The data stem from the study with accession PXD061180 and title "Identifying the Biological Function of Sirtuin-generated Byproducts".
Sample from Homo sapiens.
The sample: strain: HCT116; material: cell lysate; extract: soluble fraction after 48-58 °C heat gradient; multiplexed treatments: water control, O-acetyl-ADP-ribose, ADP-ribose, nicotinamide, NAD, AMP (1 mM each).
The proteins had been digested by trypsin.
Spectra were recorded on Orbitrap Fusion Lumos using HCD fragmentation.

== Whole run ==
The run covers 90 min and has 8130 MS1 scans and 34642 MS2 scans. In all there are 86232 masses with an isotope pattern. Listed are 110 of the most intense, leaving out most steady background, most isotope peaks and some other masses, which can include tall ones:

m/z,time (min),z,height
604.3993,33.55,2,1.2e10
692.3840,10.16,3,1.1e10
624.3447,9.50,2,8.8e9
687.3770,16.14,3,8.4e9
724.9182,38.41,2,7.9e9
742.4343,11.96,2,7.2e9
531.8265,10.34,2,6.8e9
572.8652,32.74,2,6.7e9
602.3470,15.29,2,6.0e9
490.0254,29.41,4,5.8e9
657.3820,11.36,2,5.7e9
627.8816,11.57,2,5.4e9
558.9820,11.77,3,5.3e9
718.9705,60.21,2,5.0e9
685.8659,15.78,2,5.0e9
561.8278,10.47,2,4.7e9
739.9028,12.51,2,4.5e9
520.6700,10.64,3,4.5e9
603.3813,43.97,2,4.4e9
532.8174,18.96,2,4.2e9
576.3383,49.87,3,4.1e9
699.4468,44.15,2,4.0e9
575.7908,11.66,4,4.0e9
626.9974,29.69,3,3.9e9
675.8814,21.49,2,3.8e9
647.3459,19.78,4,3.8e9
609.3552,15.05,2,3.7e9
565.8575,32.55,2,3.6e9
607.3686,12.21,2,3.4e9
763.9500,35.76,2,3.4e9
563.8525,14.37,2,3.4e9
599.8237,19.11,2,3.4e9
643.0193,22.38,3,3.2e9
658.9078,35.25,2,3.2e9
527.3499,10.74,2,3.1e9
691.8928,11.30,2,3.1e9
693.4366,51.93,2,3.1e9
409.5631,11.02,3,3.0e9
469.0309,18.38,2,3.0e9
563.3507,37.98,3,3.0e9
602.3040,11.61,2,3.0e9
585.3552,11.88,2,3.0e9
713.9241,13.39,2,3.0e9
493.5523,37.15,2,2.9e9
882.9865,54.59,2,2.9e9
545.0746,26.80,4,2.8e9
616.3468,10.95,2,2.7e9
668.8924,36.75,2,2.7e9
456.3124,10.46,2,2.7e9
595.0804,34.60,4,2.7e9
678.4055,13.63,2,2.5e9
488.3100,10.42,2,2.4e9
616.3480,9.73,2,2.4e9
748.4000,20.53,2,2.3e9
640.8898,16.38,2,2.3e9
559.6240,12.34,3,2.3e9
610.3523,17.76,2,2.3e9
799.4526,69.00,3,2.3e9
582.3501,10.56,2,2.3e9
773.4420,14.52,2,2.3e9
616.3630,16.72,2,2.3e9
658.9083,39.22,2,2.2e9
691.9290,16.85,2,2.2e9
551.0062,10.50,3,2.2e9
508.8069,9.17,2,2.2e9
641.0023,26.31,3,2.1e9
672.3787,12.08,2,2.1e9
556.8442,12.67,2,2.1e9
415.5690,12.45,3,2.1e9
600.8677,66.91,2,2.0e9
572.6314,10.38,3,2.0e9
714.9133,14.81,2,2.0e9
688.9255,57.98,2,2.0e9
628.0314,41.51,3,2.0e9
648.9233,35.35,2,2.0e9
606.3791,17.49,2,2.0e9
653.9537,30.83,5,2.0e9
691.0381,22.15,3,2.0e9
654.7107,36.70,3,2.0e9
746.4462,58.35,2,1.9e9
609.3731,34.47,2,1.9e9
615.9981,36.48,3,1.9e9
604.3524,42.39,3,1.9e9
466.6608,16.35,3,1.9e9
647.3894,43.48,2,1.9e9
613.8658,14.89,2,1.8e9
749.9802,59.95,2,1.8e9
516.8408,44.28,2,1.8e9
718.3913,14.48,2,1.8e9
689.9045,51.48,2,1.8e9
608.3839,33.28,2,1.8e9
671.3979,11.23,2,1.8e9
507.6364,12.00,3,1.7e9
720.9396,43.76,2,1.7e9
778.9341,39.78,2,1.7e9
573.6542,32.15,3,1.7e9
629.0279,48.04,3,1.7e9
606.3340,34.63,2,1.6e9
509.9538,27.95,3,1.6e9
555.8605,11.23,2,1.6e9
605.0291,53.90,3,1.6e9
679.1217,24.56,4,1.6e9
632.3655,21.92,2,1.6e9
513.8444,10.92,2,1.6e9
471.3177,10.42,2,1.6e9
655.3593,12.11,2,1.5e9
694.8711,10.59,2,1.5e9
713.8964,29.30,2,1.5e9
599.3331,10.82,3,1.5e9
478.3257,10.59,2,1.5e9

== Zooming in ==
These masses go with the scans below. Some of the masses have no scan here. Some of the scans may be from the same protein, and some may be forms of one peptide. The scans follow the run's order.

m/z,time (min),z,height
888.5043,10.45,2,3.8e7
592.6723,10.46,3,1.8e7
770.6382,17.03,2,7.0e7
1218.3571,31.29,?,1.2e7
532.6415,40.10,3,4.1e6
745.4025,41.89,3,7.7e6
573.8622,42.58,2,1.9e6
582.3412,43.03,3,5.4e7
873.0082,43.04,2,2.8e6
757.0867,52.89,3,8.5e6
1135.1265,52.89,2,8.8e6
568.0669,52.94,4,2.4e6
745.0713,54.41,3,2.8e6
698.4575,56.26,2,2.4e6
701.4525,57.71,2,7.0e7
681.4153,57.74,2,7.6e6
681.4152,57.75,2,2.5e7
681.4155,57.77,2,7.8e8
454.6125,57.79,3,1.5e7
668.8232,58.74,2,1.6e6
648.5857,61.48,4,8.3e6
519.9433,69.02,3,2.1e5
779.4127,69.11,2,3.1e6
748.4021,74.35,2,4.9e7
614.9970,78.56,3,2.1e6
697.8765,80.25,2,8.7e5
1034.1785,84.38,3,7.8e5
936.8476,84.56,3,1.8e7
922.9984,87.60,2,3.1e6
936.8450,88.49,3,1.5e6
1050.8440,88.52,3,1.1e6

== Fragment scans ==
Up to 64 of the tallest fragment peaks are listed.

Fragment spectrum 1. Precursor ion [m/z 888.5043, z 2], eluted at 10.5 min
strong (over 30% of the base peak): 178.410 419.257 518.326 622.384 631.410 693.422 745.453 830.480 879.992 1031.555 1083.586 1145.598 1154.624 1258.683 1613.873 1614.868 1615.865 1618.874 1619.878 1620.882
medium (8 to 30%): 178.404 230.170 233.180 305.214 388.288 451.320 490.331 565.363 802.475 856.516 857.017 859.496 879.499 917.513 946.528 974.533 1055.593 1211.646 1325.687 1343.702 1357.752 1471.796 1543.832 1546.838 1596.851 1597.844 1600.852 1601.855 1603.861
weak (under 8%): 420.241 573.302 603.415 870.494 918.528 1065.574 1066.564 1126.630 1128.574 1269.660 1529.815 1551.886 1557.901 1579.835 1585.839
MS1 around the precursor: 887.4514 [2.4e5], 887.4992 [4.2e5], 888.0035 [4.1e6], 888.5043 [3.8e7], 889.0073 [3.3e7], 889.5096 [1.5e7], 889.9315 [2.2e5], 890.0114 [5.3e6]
Fragment assignments: 879.99 is parent-NH3++, 518.33 is b2, 622.38 is y3, 419.26 is b1, 1145.60 is y9, 693.42 is y4, 631.41 is b3, 1083.59 is b8, 1031.56 is y8, 1258.68 is y10, 830.48 is y5, 745.45 is b4, 1154.62 is b9, 451.32 is y1, 946.53 is b7, 879.50 is parent-H2O++, 490.33 is a2, 1325.69 is b11, 1357.75 is y11, 917.51 is y6, 1055.59 is a8, 565.36 is y2, 859.50 is b6, 305.21 is cleaved tag, 802.48 is b5, 974.53 is y7, 1211.65 is b10, 1128.57 is y9-NH3, 918.53 is a7, 1126.63 is a9, 1065.57 is b8-H2O, 603.42 is a3, 573.30 is y9++, 1066.56 is b8-NH3
Best match: [TMTpro]-NVINGGSHAGNK[TMTpro] [very high, 99%]
From: Alpha-enolase (ENO1, P06733) (or a close relative)

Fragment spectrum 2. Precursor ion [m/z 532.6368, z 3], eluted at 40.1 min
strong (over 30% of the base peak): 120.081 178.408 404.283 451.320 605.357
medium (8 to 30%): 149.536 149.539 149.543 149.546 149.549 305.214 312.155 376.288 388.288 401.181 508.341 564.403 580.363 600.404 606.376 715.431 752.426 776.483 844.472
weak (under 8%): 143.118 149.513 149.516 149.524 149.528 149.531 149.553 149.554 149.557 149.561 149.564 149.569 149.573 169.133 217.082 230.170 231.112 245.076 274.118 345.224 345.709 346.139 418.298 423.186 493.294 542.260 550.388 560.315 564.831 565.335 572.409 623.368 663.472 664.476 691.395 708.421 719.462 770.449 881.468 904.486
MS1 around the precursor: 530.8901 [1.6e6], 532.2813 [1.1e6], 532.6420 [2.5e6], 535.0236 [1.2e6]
Fragment assignments: 404.28 is b1, 605.36 is y3, 120.08 is imm F, 451.32 is y1, 715.43 is b4, 305.21 is cleaved tag, 376.29 is a1, 600.40 is b3, 508.34 is y2, 312.16 is internal PVD, 844.47 is b5, 752.43 is y4, 245.08 is internal DE, 572.41 is a3, 217.08 is internal DE-CO, 881.47 is y5
Best match: [TMTpro]-VPVDEFD[Dehydrated]GK[TMTpro] [high, 85%]
From: ATP-dependent RNA helicase DDX1 (DDX1, Q92499)

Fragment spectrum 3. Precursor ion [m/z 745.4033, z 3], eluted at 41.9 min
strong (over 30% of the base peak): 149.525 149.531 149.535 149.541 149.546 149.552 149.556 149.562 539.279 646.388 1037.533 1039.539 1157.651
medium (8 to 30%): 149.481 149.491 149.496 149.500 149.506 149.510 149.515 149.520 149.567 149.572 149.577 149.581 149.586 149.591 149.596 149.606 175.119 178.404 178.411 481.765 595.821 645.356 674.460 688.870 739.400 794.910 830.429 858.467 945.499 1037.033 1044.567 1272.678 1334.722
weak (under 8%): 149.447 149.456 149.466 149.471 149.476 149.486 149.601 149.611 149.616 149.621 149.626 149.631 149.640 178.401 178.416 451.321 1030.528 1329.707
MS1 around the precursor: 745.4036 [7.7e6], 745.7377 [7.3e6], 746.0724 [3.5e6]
Fragment assignments: 539.28 is b7++, 1157.65 is y11, 646.39 is y6, 481.77 is b6++, 794.91 is b12++, 945.50 is y9, 1272.68 is y12, 858.47 is y8, 175.12 is y1, 830.43 is b13++, 739.40 is parent-H2O+++, 688.87 is b10++, 1044.57 is y10, 645.36 is b9++, 595.82 is b8++
Best match: [TMTpro]-GSLREDDLVSPDALSTVR [high, 90%]
From: Paladin (PALD1, Q9ULE6)

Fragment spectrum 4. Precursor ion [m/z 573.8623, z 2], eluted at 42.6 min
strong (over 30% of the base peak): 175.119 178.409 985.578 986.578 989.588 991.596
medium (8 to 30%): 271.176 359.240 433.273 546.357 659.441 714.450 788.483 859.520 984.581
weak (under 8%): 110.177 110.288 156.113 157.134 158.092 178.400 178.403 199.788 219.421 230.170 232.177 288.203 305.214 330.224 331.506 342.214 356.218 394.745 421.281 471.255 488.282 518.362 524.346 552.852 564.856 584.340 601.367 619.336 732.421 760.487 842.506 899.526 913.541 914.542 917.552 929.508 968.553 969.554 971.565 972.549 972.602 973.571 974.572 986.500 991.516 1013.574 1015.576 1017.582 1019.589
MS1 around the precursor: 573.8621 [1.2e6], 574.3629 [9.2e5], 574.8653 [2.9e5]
Fragment assignments: 175.12 is y1, 788.48 is b4, 859.52 is b5, 546.36 is b2, 359.24 is y3, 433.27 is b1, 659.44 is b3, 714.45 is y6, 271.18 is y2-NH3, 305.21 is cleaved tag, 158.09 is y1-NH3, 601.37 is y5, 972.60 is b6, 342.21 is y3-NH3, 288.20 is y2, 488.28 is y4, 564.86 is parent-H2O++, 356.22 is internal LLE, 518.36 is a2, 760.49 is a4, 471.26 is y4-NH3, 584.34 is y5-NH3
Best match: [TMTpro]-QLLEALR [moderate, 70%]; else [TMTpro]-QILEALR [very low, 25%]
From: Paladin (PALD1, Q9ULE6) (or a close relative)

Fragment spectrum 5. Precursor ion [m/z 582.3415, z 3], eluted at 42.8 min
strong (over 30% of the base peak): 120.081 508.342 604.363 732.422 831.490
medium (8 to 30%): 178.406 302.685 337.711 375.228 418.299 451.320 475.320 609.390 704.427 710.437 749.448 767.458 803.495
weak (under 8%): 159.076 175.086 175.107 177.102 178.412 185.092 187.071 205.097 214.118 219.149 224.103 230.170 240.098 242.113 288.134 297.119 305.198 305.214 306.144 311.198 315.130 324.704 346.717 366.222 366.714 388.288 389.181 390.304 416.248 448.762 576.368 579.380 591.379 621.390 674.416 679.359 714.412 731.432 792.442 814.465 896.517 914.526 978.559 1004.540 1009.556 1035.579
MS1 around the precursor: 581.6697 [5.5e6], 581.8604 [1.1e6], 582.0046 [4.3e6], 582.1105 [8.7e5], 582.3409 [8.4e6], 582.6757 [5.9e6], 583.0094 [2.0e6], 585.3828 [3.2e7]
Fragment assignments: 732.42 is b4, 508.34 is y2, 831.49 is b5, 120.08 is imm F, 604.36 is b3, 609.39 is y3, 418.30 is b1, 767.46 is y5, 451.32 is y1, 475.32 is b2, 749.45 is y5-H2O, 710.44 is y4, 375.23 is y5-H2O++, 704.43 is a4, 803.50 is a5, 914.53 is y6, 978.56 is b6, 896.52 is y6-H2O, 187.07 is internal GE, 305.21 is cleaved tag, 1035.58 is b7, 288.13 is internal FGT-H2O, 205.10 is internal FG, 576.37 is a3, 159.08 is internal GT, 305.20 is y3++, 448.76 is y6-H2O++, 591.38 is y3-H2O, 714.41 is b4-H2O, 390.30 is a1, 297.12 is internal GEQ-H2O, 346.72 is y4-H2O++, 315.13 is internal GEQ, 306.14 is internal FGT, 814.47 is b5-NH3, 177.10 is internal FG-CO
Best match: [TMTpro]-LGEQVFGTTGK[TMTpro] [very high, 99%]
From: Sodium-coupled neutral amino acid symporter 1 (SLC38A1, Q9H2H9)

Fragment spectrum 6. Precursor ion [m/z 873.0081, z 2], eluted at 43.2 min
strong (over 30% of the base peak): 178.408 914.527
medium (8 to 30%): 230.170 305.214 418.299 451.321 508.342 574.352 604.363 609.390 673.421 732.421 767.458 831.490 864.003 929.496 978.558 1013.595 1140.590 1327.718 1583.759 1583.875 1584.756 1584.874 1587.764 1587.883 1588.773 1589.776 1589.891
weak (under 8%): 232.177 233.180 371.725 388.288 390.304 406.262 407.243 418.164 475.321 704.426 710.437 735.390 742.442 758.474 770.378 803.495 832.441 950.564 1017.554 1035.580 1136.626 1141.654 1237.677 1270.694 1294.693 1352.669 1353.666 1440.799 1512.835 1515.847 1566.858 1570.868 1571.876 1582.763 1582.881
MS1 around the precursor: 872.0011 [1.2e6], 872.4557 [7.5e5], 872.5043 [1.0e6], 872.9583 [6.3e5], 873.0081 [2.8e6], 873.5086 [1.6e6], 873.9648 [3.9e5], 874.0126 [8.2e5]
The same neutral mass as scan 5, at another charge and at about the same time. Recurring here: that scan's b6, b7, y1, y2, y3, y4, y5 and y6.
Fragment assignments: 914.53 is y6, 831.49 is b5, 767.46 is y5, 732.42 is b4, 418.30 is b1, 1327.72 is y10, 604.36 is b3, 978.56 is b6, 508.34 is y2, 305.21 is cleaved tag, 1013.60 is y7, 609.39 is y3, 864.00 is parent-H2O++, 451.32 is y1, 710.44 is y4, 1136.63 is b8, 803.50 is a5, 475.32 is b2, 390.30 is a1, 1141.65 is y8, 1035.58 is b7, 1270.69 is y9, 704.43 is a4, 1294.69 is b10, 1237.68 is b9, 950.56 is a6
Best match: [TMTpro]-LGEQVFGTTGK[TMTpro] [very high, 99%]
From: Sodium-coupled neutral amino acid symporter 1 (SLC38A1, Q9H2H9)

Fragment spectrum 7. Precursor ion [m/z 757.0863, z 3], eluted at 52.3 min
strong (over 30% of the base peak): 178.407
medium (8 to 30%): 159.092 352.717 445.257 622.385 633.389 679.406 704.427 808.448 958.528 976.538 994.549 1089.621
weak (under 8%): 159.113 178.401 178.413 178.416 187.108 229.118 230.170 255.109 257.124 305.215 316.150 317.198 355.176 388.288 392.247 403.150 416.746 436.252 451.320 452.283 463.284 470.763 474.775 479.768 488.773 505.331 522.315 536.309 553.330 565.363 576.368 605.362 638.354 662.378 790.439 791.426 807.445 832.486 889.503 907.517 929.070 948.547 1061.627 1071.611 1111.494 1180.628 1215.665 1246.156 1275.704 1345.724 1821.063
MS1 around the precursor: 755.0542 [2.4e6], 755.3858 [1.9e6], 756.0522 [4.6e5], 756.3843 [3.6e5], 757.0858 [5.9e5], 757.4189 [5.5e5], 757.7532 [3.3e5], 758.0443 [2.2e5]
Fragment assignments: 679.41 is y4, 808.45 is y5, 958.53 is b8-H2O, 159.09 is imm W, 976.54 is b8, 704.43 is b5, 1089.62 is b9, 633.39 is b4, 445.26 is y6-H2O++, 994.55 is y7, 622.39 is y3, 638.35 is y9-H2O++, 832.49 is b6, 576.37 is b3, 451.32 is y1, 907.52 is y6, 1071.61 is b9-H2O, 889.50 is b7, 565.36 is y2, 305.22 is cleaved tag, 1180.63 is y8, 505.33 is b2, 488.77 is y7-H2O++, 790.44 is y5-H2O, 662.38 is y4-NH3, 1061.63 is a9, 392.25 is b1, 948.55 is a8, 159.11 is internal SV-CO, 1275.70 is b10, 316.15 is internal SVE, 187.11 is internal SV, 791.43 is y5-NH3, 257.12 is internal GAQ, 605.36 is y3-NH3, 229.12 is internal VE
Best match: [TMTpro]-SLAGAQGSLWSVEGGNK[TMTpro] [very high, 99%]
From: Prenylcysteine oxidase 1-like (PCYOX1L, Q8NBM8)

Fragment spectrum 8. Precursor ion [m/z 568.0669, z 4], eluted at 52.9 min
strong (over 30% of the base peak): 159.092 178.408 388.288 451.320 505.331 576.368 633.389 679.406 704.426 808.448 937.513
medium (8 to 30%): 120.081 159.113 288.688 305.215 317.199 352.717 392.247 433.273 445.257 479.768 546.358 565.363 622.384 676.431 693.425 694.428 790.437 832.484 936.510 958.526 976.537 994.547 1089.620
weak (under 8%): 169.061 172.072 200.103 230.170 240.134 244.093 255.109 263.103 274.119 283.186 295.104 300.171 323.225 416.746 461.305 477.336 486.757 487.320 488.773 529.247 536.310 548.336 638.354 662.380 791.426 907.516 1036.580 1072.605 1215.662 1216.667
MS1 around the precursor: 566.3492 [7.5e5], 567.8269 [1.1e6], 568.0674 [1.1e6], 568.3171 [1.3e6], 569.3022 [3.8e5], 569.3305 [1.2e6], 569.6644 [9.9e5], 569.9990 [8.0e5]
Same neutral mass as scan 7, at another charge. Recurring here: scan 7's b9, y1, y2, y3, y4, y5, y6 and y7.
Fragment assignments: 633.39 is b4, 451.32 is y1, 679.41 is y4, 505.33 is b2, 704.43 is b5, 159.09 is imm W, 576.37 is b3, 808.45 is y5, 305.22 is cleaved tag, 622.38 is y3, 565.36 is y2, 445.26 is y6-H2O++, 392.25 is b1, 958.53 is b8-H2O, 976.54 is b8, 1089.62 is b9, 994.55 is y7, 832.48 is b6, 790.44 is y5-H2O, 676.43 is a5, 907.52 is y6, 791.43 is y5-NH3, 662.38 is y4-NH3, 487.32 is b2-H2O, 638.35 is y9-H2O++, 488.77 is y7-H2O++, 283.19 is y2++, 477.34 is a2, 200.10 is internal AQ, 244.09 is internal EGG, 548.34 is y2-NH3, 1072.61 is b9-NH3, 274.12 is internal WS, 300.17 is internal LW, 172.07 is internal GN
Best match: [TMTpro]-SLAGAQGSLWSVEGGNK[TMTpro] [very high, 99%]
From: Prenylcysteine oxidase 1-like (PCYOX1L, Q8NBM8)

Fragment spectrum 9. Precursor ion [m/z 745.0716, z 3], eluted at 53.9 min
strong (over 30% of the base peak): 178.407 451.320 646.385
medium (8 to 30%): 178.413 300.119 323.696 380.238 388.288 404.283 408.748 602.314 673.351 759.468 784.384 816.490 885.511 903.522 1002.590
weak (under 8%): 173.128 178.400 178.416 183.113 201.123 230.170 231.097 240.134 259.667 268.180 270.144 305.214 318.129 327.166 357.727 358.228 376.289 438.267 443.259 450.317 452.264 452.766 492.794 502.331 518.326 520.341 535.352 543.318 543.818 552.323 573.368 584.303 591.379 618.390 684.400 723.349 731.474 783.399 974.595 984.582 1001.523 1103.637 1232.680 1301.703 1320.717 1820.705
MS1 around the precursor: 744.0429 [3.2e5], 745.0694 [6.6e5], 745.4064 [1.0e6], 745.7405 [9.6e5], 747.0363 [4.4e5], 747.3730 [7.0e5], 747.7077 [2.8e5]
Fragment assignments: 451.32 is y1, 646.39 is b3, 602.31 is y2, 759.47 is b4, 885.51 is b6-H2O, 903.52 is b6, 673.35 is y3, 816.49 is b5, 404.28 is b1, 784.38 is y4-NH3, 300.12 is internal TES-H2O, 1002.59 is b7, 305.21 is cleaved tag, 518.33 is b2, 584.30 is y2-H2O, 783.40 is y4-H2O, 1301.70 is b10-H2O, 201.12 is internal VT, 984.58 is b7-H2O, 318.13 is internal TES, 231.10 is internal TE, 173.13 is internal VT-CO, 731.47 is a4, 1001.52 is y6, 1103.64 is b8, 1232.68 is b9, 618.39 is a3, 974.60 is a7, 376.29 is a1, 183.11 is internal VT-H2O
Best match: [TMTpro]-VNQIGSVTESIQAC[Trioxidation]K[TMTpro] [low, 45%]; else [TMTpro]-VNQIGSVTESLQAC[Trioxidation]K[TMTpro] [low, 45%]
From: Alpha-enolase (ENO1, P06733) (or a close relative)

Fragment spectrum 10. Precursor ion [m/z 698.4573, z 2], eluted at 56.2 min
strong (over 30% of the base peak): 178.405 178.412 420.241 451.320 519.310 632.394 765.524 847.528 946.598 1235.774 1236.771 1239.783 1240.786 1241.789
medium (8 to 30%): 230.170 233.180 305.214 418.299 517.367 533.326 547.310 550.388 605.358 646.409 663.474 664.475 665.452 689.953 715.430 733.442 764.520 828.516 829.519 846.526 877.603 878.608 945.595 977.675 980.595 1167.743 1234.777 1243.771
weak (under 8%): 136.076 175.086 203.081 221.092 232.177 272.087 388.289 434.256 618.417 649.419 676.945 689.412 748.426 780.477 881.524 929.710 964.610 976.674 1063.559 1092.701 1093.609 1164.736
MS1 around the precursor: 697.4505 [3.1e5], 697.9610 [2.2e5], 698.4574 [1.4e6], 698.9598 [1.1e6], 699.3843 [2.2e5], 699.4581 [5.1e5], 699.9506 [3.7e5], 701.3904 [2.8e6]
Fragment assignments: 451.32 is y1, 420.24 is b1, 519.31 is b2, 632.39 is b3, 550.39 is y2, 733.44 is b4, 846.53 is b5, 945.60 is b6, 764.52 is y4, 305.21 is cleaved tag, 663.47 is y3, 715.43 is b4-H2O, 828.52 is b5-H2O, 877.60 is y5, 976.67 is y6
Best match: [TMTpro]-DVITLVK[TMTpro] [high, 95%]
From: Xylosyl- and glucuronyltransferase LARGE2 (LARGE2, Q8N3Y3)

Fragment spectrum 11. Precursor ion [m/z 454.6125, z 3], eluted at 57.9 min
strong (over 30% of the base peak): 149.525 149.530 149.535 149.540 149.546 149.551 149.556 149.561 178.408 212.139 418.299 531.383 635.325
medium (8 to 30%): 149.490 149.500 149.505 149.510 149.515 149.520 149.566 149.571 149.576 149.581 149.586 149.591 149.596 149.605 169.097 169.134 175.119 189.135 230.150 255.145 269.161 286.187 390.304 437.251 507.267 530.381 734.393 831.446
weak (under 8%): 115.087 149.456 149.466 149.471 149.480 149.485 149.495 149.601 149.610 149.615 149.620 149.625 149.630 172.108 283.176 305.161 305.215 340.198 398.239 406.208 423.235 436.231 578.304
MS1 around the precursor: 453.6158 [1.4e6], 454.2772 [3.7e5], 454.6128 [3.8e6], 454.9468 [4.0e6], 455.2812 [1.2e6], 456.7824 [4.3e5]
Fragment assignments: 531.38 is b2, 635.33 is y6, 418.30 is b1, 734.39 is y7, 390.30 is a1, 507.27 is y4, 831.45 is y8, 175.12 is y1, 436.23 is y3, 578.30 is y5, 305.22 is cleaved tag, 305.16 is y2-NH3
Best match: [TMTpro]-ILPVGAANFR [very high, 99%]
From: Alpha-enolase (ENO1, P06733)

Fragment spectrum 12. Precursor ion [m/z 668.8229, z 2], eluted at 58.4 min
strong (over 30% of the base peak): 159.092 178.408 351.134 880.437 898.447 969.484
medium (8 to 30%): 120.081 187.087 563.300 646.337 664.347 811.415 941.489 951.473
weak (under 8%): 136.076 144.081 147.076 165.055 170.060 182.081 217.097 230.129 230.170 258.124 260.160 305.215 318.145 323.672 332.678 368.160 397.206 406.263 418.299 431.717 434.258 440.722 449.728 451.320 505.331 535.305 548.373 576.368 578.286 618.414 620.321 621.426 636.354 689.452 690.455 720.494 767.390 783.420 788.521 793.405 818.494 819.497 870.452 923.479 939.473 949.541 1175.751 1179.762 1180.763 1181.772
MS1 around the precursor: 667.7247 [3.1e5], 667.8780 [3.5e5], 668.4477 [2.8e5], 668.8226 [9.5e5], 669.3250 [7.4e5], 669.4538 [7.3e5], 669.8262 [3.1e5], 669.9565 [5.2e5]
Fragment assignments: 159.09 is imm W, 898.45 is b5, 969.48 is b6, 880.44 is b5-H2O, 664.35 is b3, 951.47 is b6-H2O, 811.42 is b4, 563.30 is b2, 120.08 is imm F, 941.49 is a6, 646.34 is b3-H2O, 434.26 is b1, 368.16 is y2, 870.45 is a5, 136.08 is imm Y, 783.42 is a4, 258.12 is internal AW, 793.41 is b4-H2O, 182.08 is y1, 230.13 is internal AW-CO, 305.22 is cleaved tag, 636.35 is a3, 535.31 is a2, 406.26 is a1
Best match: [TMTpro]-EETFSAWY [very high, 99%]
From: Sodium-coupled neutral amino acid symporter 1 (SLC38A1, Q9H2H9)

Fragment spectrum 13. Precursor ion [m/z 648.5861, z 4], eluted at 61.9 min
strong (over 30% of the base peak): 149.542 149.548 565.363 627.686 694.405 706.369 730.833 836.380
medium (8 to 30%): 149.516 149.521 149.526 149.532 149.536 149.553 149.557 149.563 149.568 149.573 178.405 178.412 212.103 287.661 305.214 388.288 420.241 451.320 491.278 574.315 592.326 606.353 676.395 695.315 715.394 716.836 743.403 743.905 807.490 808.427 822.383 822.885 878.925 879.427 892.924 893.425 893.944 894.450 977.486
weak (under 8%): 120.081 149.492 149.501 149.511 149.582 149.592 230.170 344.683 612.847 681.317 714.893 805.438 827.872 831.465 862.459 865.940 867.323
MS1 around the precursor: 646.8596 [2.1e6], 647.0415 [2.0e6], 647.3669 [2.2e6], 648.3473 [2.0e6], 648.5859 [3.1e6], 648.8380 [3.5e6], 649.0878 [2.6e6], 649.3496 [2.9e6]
Fragment assignments: nothing assigned
Best match: not identified

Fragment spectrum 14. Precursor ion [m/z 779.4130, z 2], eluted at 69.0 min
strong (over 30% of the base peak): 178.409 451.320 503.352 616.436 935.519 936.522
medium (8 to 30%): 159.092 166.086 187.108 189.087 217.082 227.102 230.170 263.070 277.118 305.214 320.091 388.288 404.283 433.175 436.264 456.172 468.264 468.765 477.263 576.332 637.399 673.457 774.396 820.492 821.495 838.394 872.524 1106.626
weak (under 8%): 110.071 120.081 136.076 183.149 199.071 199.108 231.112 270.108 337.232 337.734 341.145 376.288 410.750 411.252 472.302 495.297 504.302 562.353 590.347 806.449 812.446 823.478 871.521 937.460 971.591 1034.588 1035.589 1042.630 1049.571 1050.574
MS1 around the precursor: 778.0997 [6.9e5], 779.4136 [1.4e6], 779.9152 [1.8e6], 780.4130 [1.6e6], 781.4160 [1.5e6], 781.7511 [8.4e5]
Fragment assignments: 616.44 is b3, 936.52 is b6 iso1, 503.35 is b2, 935.52 is b6, 320.09 is internal GM[Oxidation]D, 404.28 is b1, 673.46 is b4, 305.21 is cleaved tag, 433.18 is internal IGM[Oxidation]D, 277.12 is y2-H2O, 821.50 is b5 iso1, 820.49 is b5, 166.09 is y1, 871.52 is b6-CH4SO, 120.08 is imm F, 1034.59 is b7, 376.29 is a1
Best match: [TMTpro]-VVIGM[Oxidation]DVAASEF [very high, 99%]
From: Alpha-enolase (ENO1, P06733) (or a close relative)

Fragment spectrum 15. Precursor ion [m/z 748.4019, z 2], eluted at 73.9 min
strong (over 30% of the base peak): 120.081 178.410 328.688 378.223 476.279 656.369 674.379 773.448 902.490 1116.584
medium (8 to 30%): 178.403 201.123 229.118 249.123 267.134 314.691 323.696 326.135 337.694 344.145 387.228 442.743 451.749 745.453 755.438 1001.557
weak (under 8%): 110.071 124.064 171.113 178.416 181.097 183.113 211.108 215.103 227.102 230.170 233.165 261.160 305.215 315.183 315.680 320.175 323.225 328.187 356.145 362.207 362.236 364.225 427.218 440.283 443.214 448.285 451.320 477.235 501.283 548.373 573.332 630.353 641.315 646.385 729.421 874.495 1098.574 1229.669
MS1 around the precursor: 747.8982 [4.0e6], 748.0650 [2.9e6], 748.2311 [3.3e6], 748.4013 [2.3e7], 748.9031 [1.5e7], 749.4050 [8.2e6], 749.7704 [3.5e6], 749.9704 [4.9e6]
Fragment assignments: 1116.58 is b8, 773.45 is b5, 902.49 is b6, 476.28 is b2, 674.38 is b4, 656.37 is b4-H2O, 120.08 is imm F, 229.12 is internal VE, 326.14 is internal EVD-H2O, 249.12 is y2-H2O, 344.15 is internal EVD, 267.13 is y2, 755.44 is b5-H2O, 745.45 is a5, 201.12 is internal TV, 1001.56 is b7, 211.11 is internal VE-H2O, 183.11 is internal TV-H2O, 1229.67 is b9, 443.21 is internal VEVD, 641.32 is internal PTVEVD, 328.19 is internal VEV, 233.17 is internal LF-CO, 362.24 is b1, 646.39 is a4, 362.21 is y3-H2O, 215.10 is internal VD, 874.50 is a6, 427.22 is internal PTVE, 477.24 is y4-H2O, 573.33 is b3, 305.22 is cleaved tag, 448.29 is a2, 261.16 is internal LF, 1098.57 is b8-H2O
Best match: [TMTpro]-GNPTVEVDLFT [very high, 99%]
From: Alpha-enolase (ENO1, P06733)

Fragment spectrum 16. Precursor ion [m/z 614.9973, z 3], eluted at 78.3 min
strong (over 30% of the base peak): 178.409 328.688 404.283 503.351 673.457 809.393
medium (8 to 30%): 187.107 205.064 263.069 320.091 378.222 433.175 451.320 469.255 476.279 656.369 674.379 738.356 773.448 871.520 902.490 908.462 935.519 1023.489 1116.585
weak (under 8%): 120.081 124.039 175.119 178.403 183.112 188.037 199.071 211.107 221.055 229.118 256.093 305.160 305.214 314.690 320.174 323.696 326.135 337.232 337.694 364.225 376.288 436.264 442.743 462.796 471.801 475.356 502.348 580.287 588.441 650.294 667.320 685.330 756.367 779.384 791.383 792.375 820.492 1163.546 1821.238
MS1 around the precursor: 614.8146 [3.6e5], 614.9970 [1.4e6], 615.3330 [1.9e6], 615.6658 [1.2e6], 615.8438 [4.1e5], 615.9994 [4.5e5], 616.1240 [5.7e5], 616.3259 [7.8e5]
Fragment assignments: nothing assigned
Best match: no confident match

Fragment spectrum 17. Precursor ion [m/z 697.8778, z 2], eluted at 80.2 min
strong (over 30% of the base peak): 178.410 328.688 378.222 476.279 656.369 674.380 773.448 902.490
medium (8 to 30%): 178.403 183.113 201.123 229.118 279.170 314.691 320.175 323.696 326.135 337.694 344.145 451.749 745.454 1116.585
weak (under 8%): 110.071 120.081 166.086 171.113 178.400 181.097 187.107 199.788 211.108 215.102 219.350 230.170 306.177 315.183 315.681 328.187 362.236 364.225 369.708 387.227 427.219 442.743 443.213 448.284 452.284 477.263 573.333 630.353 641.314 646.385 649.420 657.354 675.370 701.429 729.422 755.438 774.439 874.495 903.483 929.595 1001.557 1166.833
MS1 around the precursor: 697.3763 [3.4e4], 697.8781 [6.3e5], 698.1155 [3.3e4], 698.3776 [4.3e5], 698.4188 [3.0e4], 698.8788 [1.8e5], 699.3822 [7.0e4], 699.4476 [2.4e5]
Compared with scan 15, this peptide measures about 101.05 Da lighter. The peaks in common include that scan's b1, b2, b3, b4, b5, b6, b7 and b8. Moved by the same mass: scan 15's y2 to 166.09 (y1 here).
Fragment assignments: 476.28 is b2, 674.38 is b4, 902.49 is b6, 773.45 is b5, 656.37 is b4-H2O, 1116.59 is b8, 326.14 is internal EVD-H2O, 279.17 is y2, 344.15 is internal EVD, 745.45 is a5, 120.08 is imm F, 166.09 is y1, 755.44 is b5-H2O, 427.22 is internal PTVE, 657.35 is b4-NH3, 1001.56 is b7, 646.39 is a4, 328.19 is internal VEV, 874.50 is a6, 573.33 is b3, 448.28 is a2, 362.24 is b1, 641.31 is internal PTVEVD, 443.21 is internal VEVD
Best match: [TMTpro]-GNPTVEVDLF [very high, 99%]
From: Alpha-enolase (ENO1, P06733)

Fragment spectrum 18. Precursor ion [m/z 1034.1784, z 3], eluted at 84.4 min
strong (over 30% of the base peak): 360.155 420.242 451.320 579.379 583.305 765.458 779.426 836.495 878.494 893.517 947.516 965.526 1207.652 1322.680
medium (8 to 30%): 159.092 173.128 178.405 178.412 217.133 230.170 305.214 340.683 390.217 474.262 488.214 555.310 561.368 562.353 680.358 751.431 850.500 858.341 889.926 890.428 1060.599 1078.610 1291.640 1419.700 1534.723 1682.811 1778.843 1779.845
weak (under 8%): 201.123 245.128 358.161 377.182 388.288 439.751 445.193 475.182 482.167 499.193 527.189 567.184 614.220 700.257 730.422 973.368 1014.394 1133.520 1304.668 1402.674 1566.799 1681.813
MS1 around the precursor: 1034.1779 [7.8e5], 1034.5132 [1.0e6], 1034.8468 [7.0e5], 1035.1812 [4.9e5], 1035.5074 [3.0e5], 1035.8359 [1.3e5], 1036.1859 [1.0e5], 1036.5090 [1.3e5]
Fragment assignments: 779.43 is b4, 583.31 is b2, 451.32 is y1, 765.46 is y3, 579.38 is y2, 878.49 is b5, 1322.68 is b9, 420.24 is b1, 947.52 is b6-H2O, 893.52 is y5, 965.53 is b6, 1207.65 is b8, 836.50 is y4, 360.16 is internal DPF, 562.35 is y2-NH3, 751.43 is a4, 1060.60 is b7-H2O, 1291.64 is y8, 1078.61 is b7, 1779.85 is y12 iso1, 890.43 is y12++ iso1, 173.13 is internal SI-CO, 217.13 is internal PF-CO, 488.21 is internal PFDQ, 680.36 is b3, 1419.70 is y9, 850.50 is a5, 305.21 is cleaved tag, 1534.72 is y10, 889.93 is y12++, 159.09 is imm W, 555.31 is a2, 1778.84 is y12, 561.37 is y2-H2O, 475.18 is internal DPFD, 527.19 is internal QD[Dehydrated]DW, 201.12 is internal SI, 700.26 is internal PFDQD[Dehydrated]D, 245.13 is internal PF, 1304.67 is b9-H2O, 445.19 is internal SIED, 1402.67 is y9-NH3, 358.16 is internal IED, 1566.80 is b11
Best match: [TMTpro]-DYPVVSIEDPFDQD[Dehydrated]DWGAWQK[TMTpro] [low, 45%]; else [TMTpro]-DYPVVSIEDPFDQDD[Dehydrated]WGAWQK[TMTpro] [low, 45%]
From: Alpha-enolase (ENO1, P06733)

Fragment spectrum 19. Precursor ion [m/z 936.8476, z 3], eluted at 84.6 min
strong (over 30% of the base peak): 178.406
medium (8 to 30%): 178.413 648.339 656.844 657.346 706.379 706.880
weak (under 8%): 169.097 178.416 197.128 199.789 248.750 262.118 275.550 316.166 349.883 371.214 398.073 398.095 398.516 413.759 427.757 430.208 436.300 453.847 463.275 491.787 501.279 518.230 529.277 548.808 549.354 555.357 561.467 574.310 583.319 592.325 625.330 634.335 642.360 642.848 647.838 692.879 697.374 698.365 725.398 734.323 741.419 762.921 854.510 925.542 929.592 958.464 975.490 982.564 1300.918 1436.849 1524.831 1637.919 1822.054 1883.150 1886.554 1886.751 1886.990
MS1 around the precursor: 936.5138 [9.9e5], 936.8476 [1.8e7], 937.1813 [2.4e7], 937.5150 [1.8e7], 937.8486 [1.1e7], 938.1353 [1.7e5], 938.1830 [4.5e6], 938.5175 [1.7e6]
Fragment assignments: 657.35 is b10++ iso1, 656.84 is b10++, 706.88 is b11++ iso1, 706.38 is b11++, 648.34 is b10-H2O++ iso1, 529.28 is internal PAFNV, 647.84 is b10-H2O++, 371.21 is b4++, 430.21 is internal PAFN, 592.33 is b9++, 548.81 is b8++, 762.92 is b12++, 925.54 is b6, 741.42 is b4, 583.32 is b9-H2O++, 463.28 is b6++, 854.51 is b5, 975.49 is y10, 982.56 is b7, 427.76 is b5++, 697.37 is b11-H2O++, 491.79 is b7++, 642.36 is internal PAFNVI, 316.17 is internal PAF, 1637.92 is b13, 1524.83 is b12, 958.46 is y10-NH3, 555.36 is b2
Best match: [TMTpro]-HIADLAGNSEVILPVPAFNVINGGS [very high, 99%]
From: Alpha-enolase (ENO1, P06733)

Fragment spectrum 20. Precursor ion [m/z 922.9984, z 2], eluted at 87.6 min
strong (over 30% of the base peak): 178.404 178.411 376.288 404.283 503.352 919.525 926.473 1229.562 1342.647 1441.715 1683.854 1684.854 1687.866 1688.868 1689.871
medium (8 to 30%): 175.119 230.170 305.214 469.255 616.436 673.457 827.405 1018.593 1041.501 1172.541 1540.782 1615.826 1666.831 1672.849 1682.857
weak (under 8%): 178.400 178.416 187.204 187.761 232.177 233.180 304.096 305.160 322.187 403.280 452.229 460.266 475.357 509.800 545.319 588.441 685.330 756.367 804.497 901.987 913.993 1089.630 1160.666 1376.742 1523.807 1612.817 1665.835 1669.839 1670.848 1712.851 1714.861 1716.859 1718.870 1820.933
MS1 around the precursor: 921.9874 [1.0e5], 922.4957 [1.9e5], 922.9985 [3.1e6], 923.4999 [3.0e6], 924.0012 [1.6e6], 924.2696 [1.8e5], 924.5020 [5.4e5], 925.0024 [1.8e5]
Against scan 14, this peptide measures about 287.17 Da heavier. Recurring here: that scan's b1, b2, b3 and b4.
Fragment assignments: 1441.72 is y13, 926.47 is y8, 404.28 is b1, 1229.56 is y11, 503.35 is b2, 1342.65 is y12, 919.53 is b6, 376.29 is a1, 616.44 is b3, 305.21 is cleaved tag, 469.26 is y3, 175.12 is y1, 827.41 is y7, 673.46 is b4, 1041.50 is y9, 1018.59 is b7, 1172.54 is y10, 1089.63 is b8, 756.37 is y6, 452.23 is y3-NH3, 305.16 is y2-NH3, 1160.67 is b9, 1376.74 is b11, 913.99 is parent-H2O++, 685.33 is y5, 804.50 is b5, 588.44 is a3, 322.19 is y2, 475.36 is a2, 304.10 is internal GMD, 1523.81 is b12
Best match: [TMTpro]-VVIGMDVAASEFFR [very high, 99%]
From: Alpha-enolase (ENO1, P06733)

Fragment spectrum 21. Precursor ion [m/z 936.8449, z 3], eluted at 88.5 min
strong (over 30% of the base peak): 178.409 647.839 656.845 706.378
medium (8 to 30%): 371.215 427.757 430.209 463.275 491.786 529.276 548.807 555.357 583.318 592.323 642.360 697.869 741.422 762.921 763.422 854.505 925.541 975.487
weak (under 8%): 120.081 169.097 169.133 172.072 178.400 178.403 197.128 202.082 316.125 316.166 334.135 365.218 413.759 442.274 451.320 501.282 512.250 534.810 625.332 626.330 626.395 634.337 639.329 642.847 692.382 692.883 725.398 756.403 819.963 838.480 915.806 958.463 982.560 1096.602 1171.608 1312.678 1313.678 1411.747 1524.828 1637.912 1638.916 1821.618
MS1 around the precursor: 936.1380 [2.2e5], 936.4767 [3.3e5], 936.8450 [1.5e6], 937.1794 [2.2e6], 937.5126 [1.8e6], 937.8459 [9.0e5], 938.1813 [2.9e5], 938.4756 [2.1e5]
Same precursor as scan 19, but 4 min later. The peaks in common include that scan's b8++, b9++, b10++, b11++, b12, b12++, b13 and y10.
Fragment assignments: 656.85 is b10++, 706.38 is b11++, 647.84 is b10-H2O++, 529.28 is internal PAFNV, 548.81 is b8++, 592.32 is b9++, 925.54 is b6, 430.21 is internal PAFN, 371.22 is b4++, 583.32 is b9-H2O++, 854.51 is b5, 427.76 is b5++, 741.42 is b4, 491.79 is b7++, 975.49 is y10, 463.28 is b6++, 697.87 is b11-NH3++, 763.42 is b12++ iso1, 642.36 is internal PAFNVI, 555.36 is b2, 762.92 is b12++, 982.56 is b7, 1638.92 is b13 iso1, 1524.83 is b12, 1313.68 is b10 iso1, 1411.75 is b11, 626.40 is b3, 169.10 is internal PA, 1637.91 is b13, 442.27 is b1, 626.33 is internal PVPAFN, 1312.68 is b10, 316.17 is internal PAF, 1096.60 is b8, 169.13 is internal PV-CO, 1171.61 is y12, 172.07 is internal GN, 958.46 is y10-NH3, 120.08 is imm F, 197.13 is internal PV, 334.14 is y4, 316.13 is y4-H2O, 202.08 is y3-H2O, 365.22 is internal PVPA
Best match: [TMTpro]-HIADLAGNSEVILPVPAFNVINGGS [very high, 99%]
From: Alpha-enolase (ENO1, P06733)

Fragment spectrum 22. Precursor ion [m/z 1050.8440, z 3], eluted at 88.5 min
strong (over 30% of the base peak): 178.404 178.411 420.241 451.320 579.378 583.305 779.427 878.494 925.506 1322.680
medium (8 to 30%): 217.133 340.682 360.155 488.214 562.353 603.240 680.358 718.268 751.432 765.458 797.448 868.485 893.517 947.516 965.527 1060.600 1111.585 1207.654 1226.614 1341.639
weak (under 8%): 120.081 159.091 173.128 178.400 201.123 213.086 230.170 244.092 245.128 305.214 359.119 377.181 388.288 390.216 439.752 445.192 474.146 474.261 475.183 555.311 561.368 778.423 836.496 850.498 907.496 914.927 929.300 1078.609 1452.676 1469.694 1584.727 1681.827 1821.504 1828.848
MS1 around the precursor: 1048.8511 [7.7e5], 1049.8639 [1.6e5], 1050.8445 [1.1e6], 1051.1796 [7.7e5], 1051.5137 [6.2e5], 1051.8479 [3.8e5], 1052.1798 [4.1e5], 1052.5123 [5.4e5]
Fragment assignments: 779.43 is b4, 878.49 is b5, 1322.68 is b9, 583.31 is b2, 451.32 is y1, 579.38 is y2, 925.51 is y5, 420.24 is b1, 947.52 is b6-H2O, 360.16 is internal DPF, 965.53 is b6, 1207.65 is b8, 1060.60 is b7-H2O, 718.27 is internal PFDQDD, 1341.64 is y8, 603.24 is internal PFDQD, 1111.59 is y6, 562.35 is y2-NH3, 751.43 is a4, 797.45 is y3, 217.13 is internal PF-CO, 1226.61 is y7, 680.36 is b3, 488.21 is internal PFDQ, 868.49 is y4, 1078.61 is b7, 914.93 is y12++, 159.09 is imm W, 173.13 is internal SI-CO, 850.50 is a5, 1584.73 is y10, 555.31 is a2, 305.21 is cleaved tag, 475.18 is internal DPFD, 120.08 is imm F, 561.37 is y2-H2O, 1469.69 is y9, 359.12 is internal DQD, 245.13 is internal PF, 201.12 is internal SI, 1452.68 is y9-NH3, 1681.83 is b12, 244.09 is internal DQ, 213.09 is internal DP, 1828.85 is y12, 445.19 is internal SIED, 474.15 is internal DQDD
Best match: [TMTpro]-DYPVVSIEDPFDQDDWGAW[Dioxidation]QK[TMTpro] [moderate, 70%]; else [TMTpro]-DYPVVSIEDPFDQDDW[Dioxidation]GAWQK[TMTpro] [very low, 10%]
From: Alpha-enolase (ENO1, P06733), if the peptide is right

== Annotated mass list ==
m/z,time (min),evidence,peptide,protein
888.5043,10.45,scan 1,[TMTpro]-NVINGGSHAGNK[TMTpro],ENO1 (or a close relative)
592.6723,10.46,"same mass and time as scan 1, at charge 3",[TMTpro]-NVINGGSHAGNK[TMTpro],ENO1 (or a close relative)
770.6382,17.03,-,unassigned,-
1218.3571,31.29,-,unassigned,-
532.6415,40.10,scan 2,[TMTpro]-VPVDEFD[Dehydrated]GK[TMTpro],DDX1
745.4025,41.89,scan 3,[TMTpro]-GSLREDDLVSPDALSTVR,PALD1
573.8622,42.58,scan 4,[TMTpro]-QLLEALR (I or L uncertain),PALD1 (or a close relative)
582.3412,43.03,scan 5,[TMTpro]-LGEQVFGTTGK[TMTpro],SLC38A1
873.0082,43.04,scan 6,[TMTpro]-LGEQVFGTTGK[TMTpro],SLC38A1
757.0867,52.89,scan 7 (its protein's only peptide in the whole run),[TMTpro]-SLAGAQGSLWSVEGGNK[TMTpro],PCYOX1L (rests on one peptide)
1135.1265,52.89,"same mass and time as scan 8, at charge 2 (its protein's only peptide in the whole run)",[TMTpro]-SLAGAQGSLWSVEGGNK[TMTpro],PCYOX1L (rests on one peptide)
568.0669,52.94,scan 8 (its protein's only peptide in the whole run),[TMTpro]-SLAGAQGSLWSVEGGNK[TMTpro],PCYOX1L (rests on one peptide)
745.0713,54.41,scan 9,[TMTpro]-VNQIGSVTESIQAC[Trioxidation]K[TMTpro] (I or L uncertain),ENO1 (or a close relative)
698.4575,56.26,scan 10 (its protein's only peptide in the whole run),[TMTpro]-DVITLVK[TMTpro],LARGE2 (rests on one peptide)
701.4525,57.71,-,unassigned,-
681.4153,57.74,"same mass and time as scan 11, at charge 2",[TMTpro]-ILPVGAANFR,ENO1
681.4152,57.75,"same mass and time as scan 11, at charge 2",[TMTpro]-ILPVGAANFR,ENO1
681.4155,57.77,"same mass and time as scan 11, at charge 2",[TMTpro]-ILPVGAANFR,ENO1
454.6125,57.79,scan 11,[TMTpro]-ILPVGAANFR,ENO1
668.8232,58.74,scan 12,[TMTpro]-EETFSAWY,SLC38A1
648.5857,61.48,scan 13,unassigned,-
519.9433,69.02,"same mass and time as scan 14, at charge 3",[TMTpro]-VVIGM[Oxidation]DVAASEF,ENO1 (or a close relative)
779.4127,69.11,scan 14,[TMTpro]-VVIGM[Oxidation]DVAASEF,ENO1 (or a close relative)
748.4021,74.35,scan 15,[TMTpro]-GNPTVEVDLFT,ENO1
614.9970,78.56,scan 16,unassigned,-
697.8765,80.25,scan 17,[TMTpro]-GNPTVEVDLF,ENO1
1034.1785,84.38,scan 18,[TMTpro]-DYPVVSIEDPFDQD[Dehydrated]DWGAWQK[TMTpro] (site uncertain),ENO1
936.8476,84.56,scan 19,[TMTpro]-HIADLAGNSEVILPVPAFNVINGGS,ENO1
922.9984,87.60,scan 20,[TMTpro]-VVIGMDVAASEFFR,ENO1
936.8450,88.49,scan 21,[TMTpro]-HIADLAGNSEVILPVPAFNVINGGS,ENO1
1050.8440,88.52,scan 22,[TMTpro]-DYPVVSIEDPFDQDDWGAW[Dioxidation]QK[TMTpro] (uncertain),"ENO1, if the peptide is right"

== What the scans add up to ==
- Scans 1, 9, 11, 14, 15, 17, 18, 19, 20 and 21: 9 peptides of Alpha-enolase (ENO1, P06733). These scans cover residues 16-26, 133-162, 170-179, 240-253, 286-306 and 344-358 of its 434 residues. 3 of the peptides could also come from a close relative. Scan 22 may belong here too.
- Scans 3 and 4: 2 peptides of Paladin (PALD1, Q9ULE6). These scans cover residues 482-499 and 640-646 of its 856 residues. 1 of the peptides could also come from a close relative.
- Scans 5, 6 and 12: 2 peptides of Sodium-coupled neutral amino acid symporter 1 (SLC38A1, Q9H2H9). These scans cover residues 137-147 and 184-191 of its 487 residues.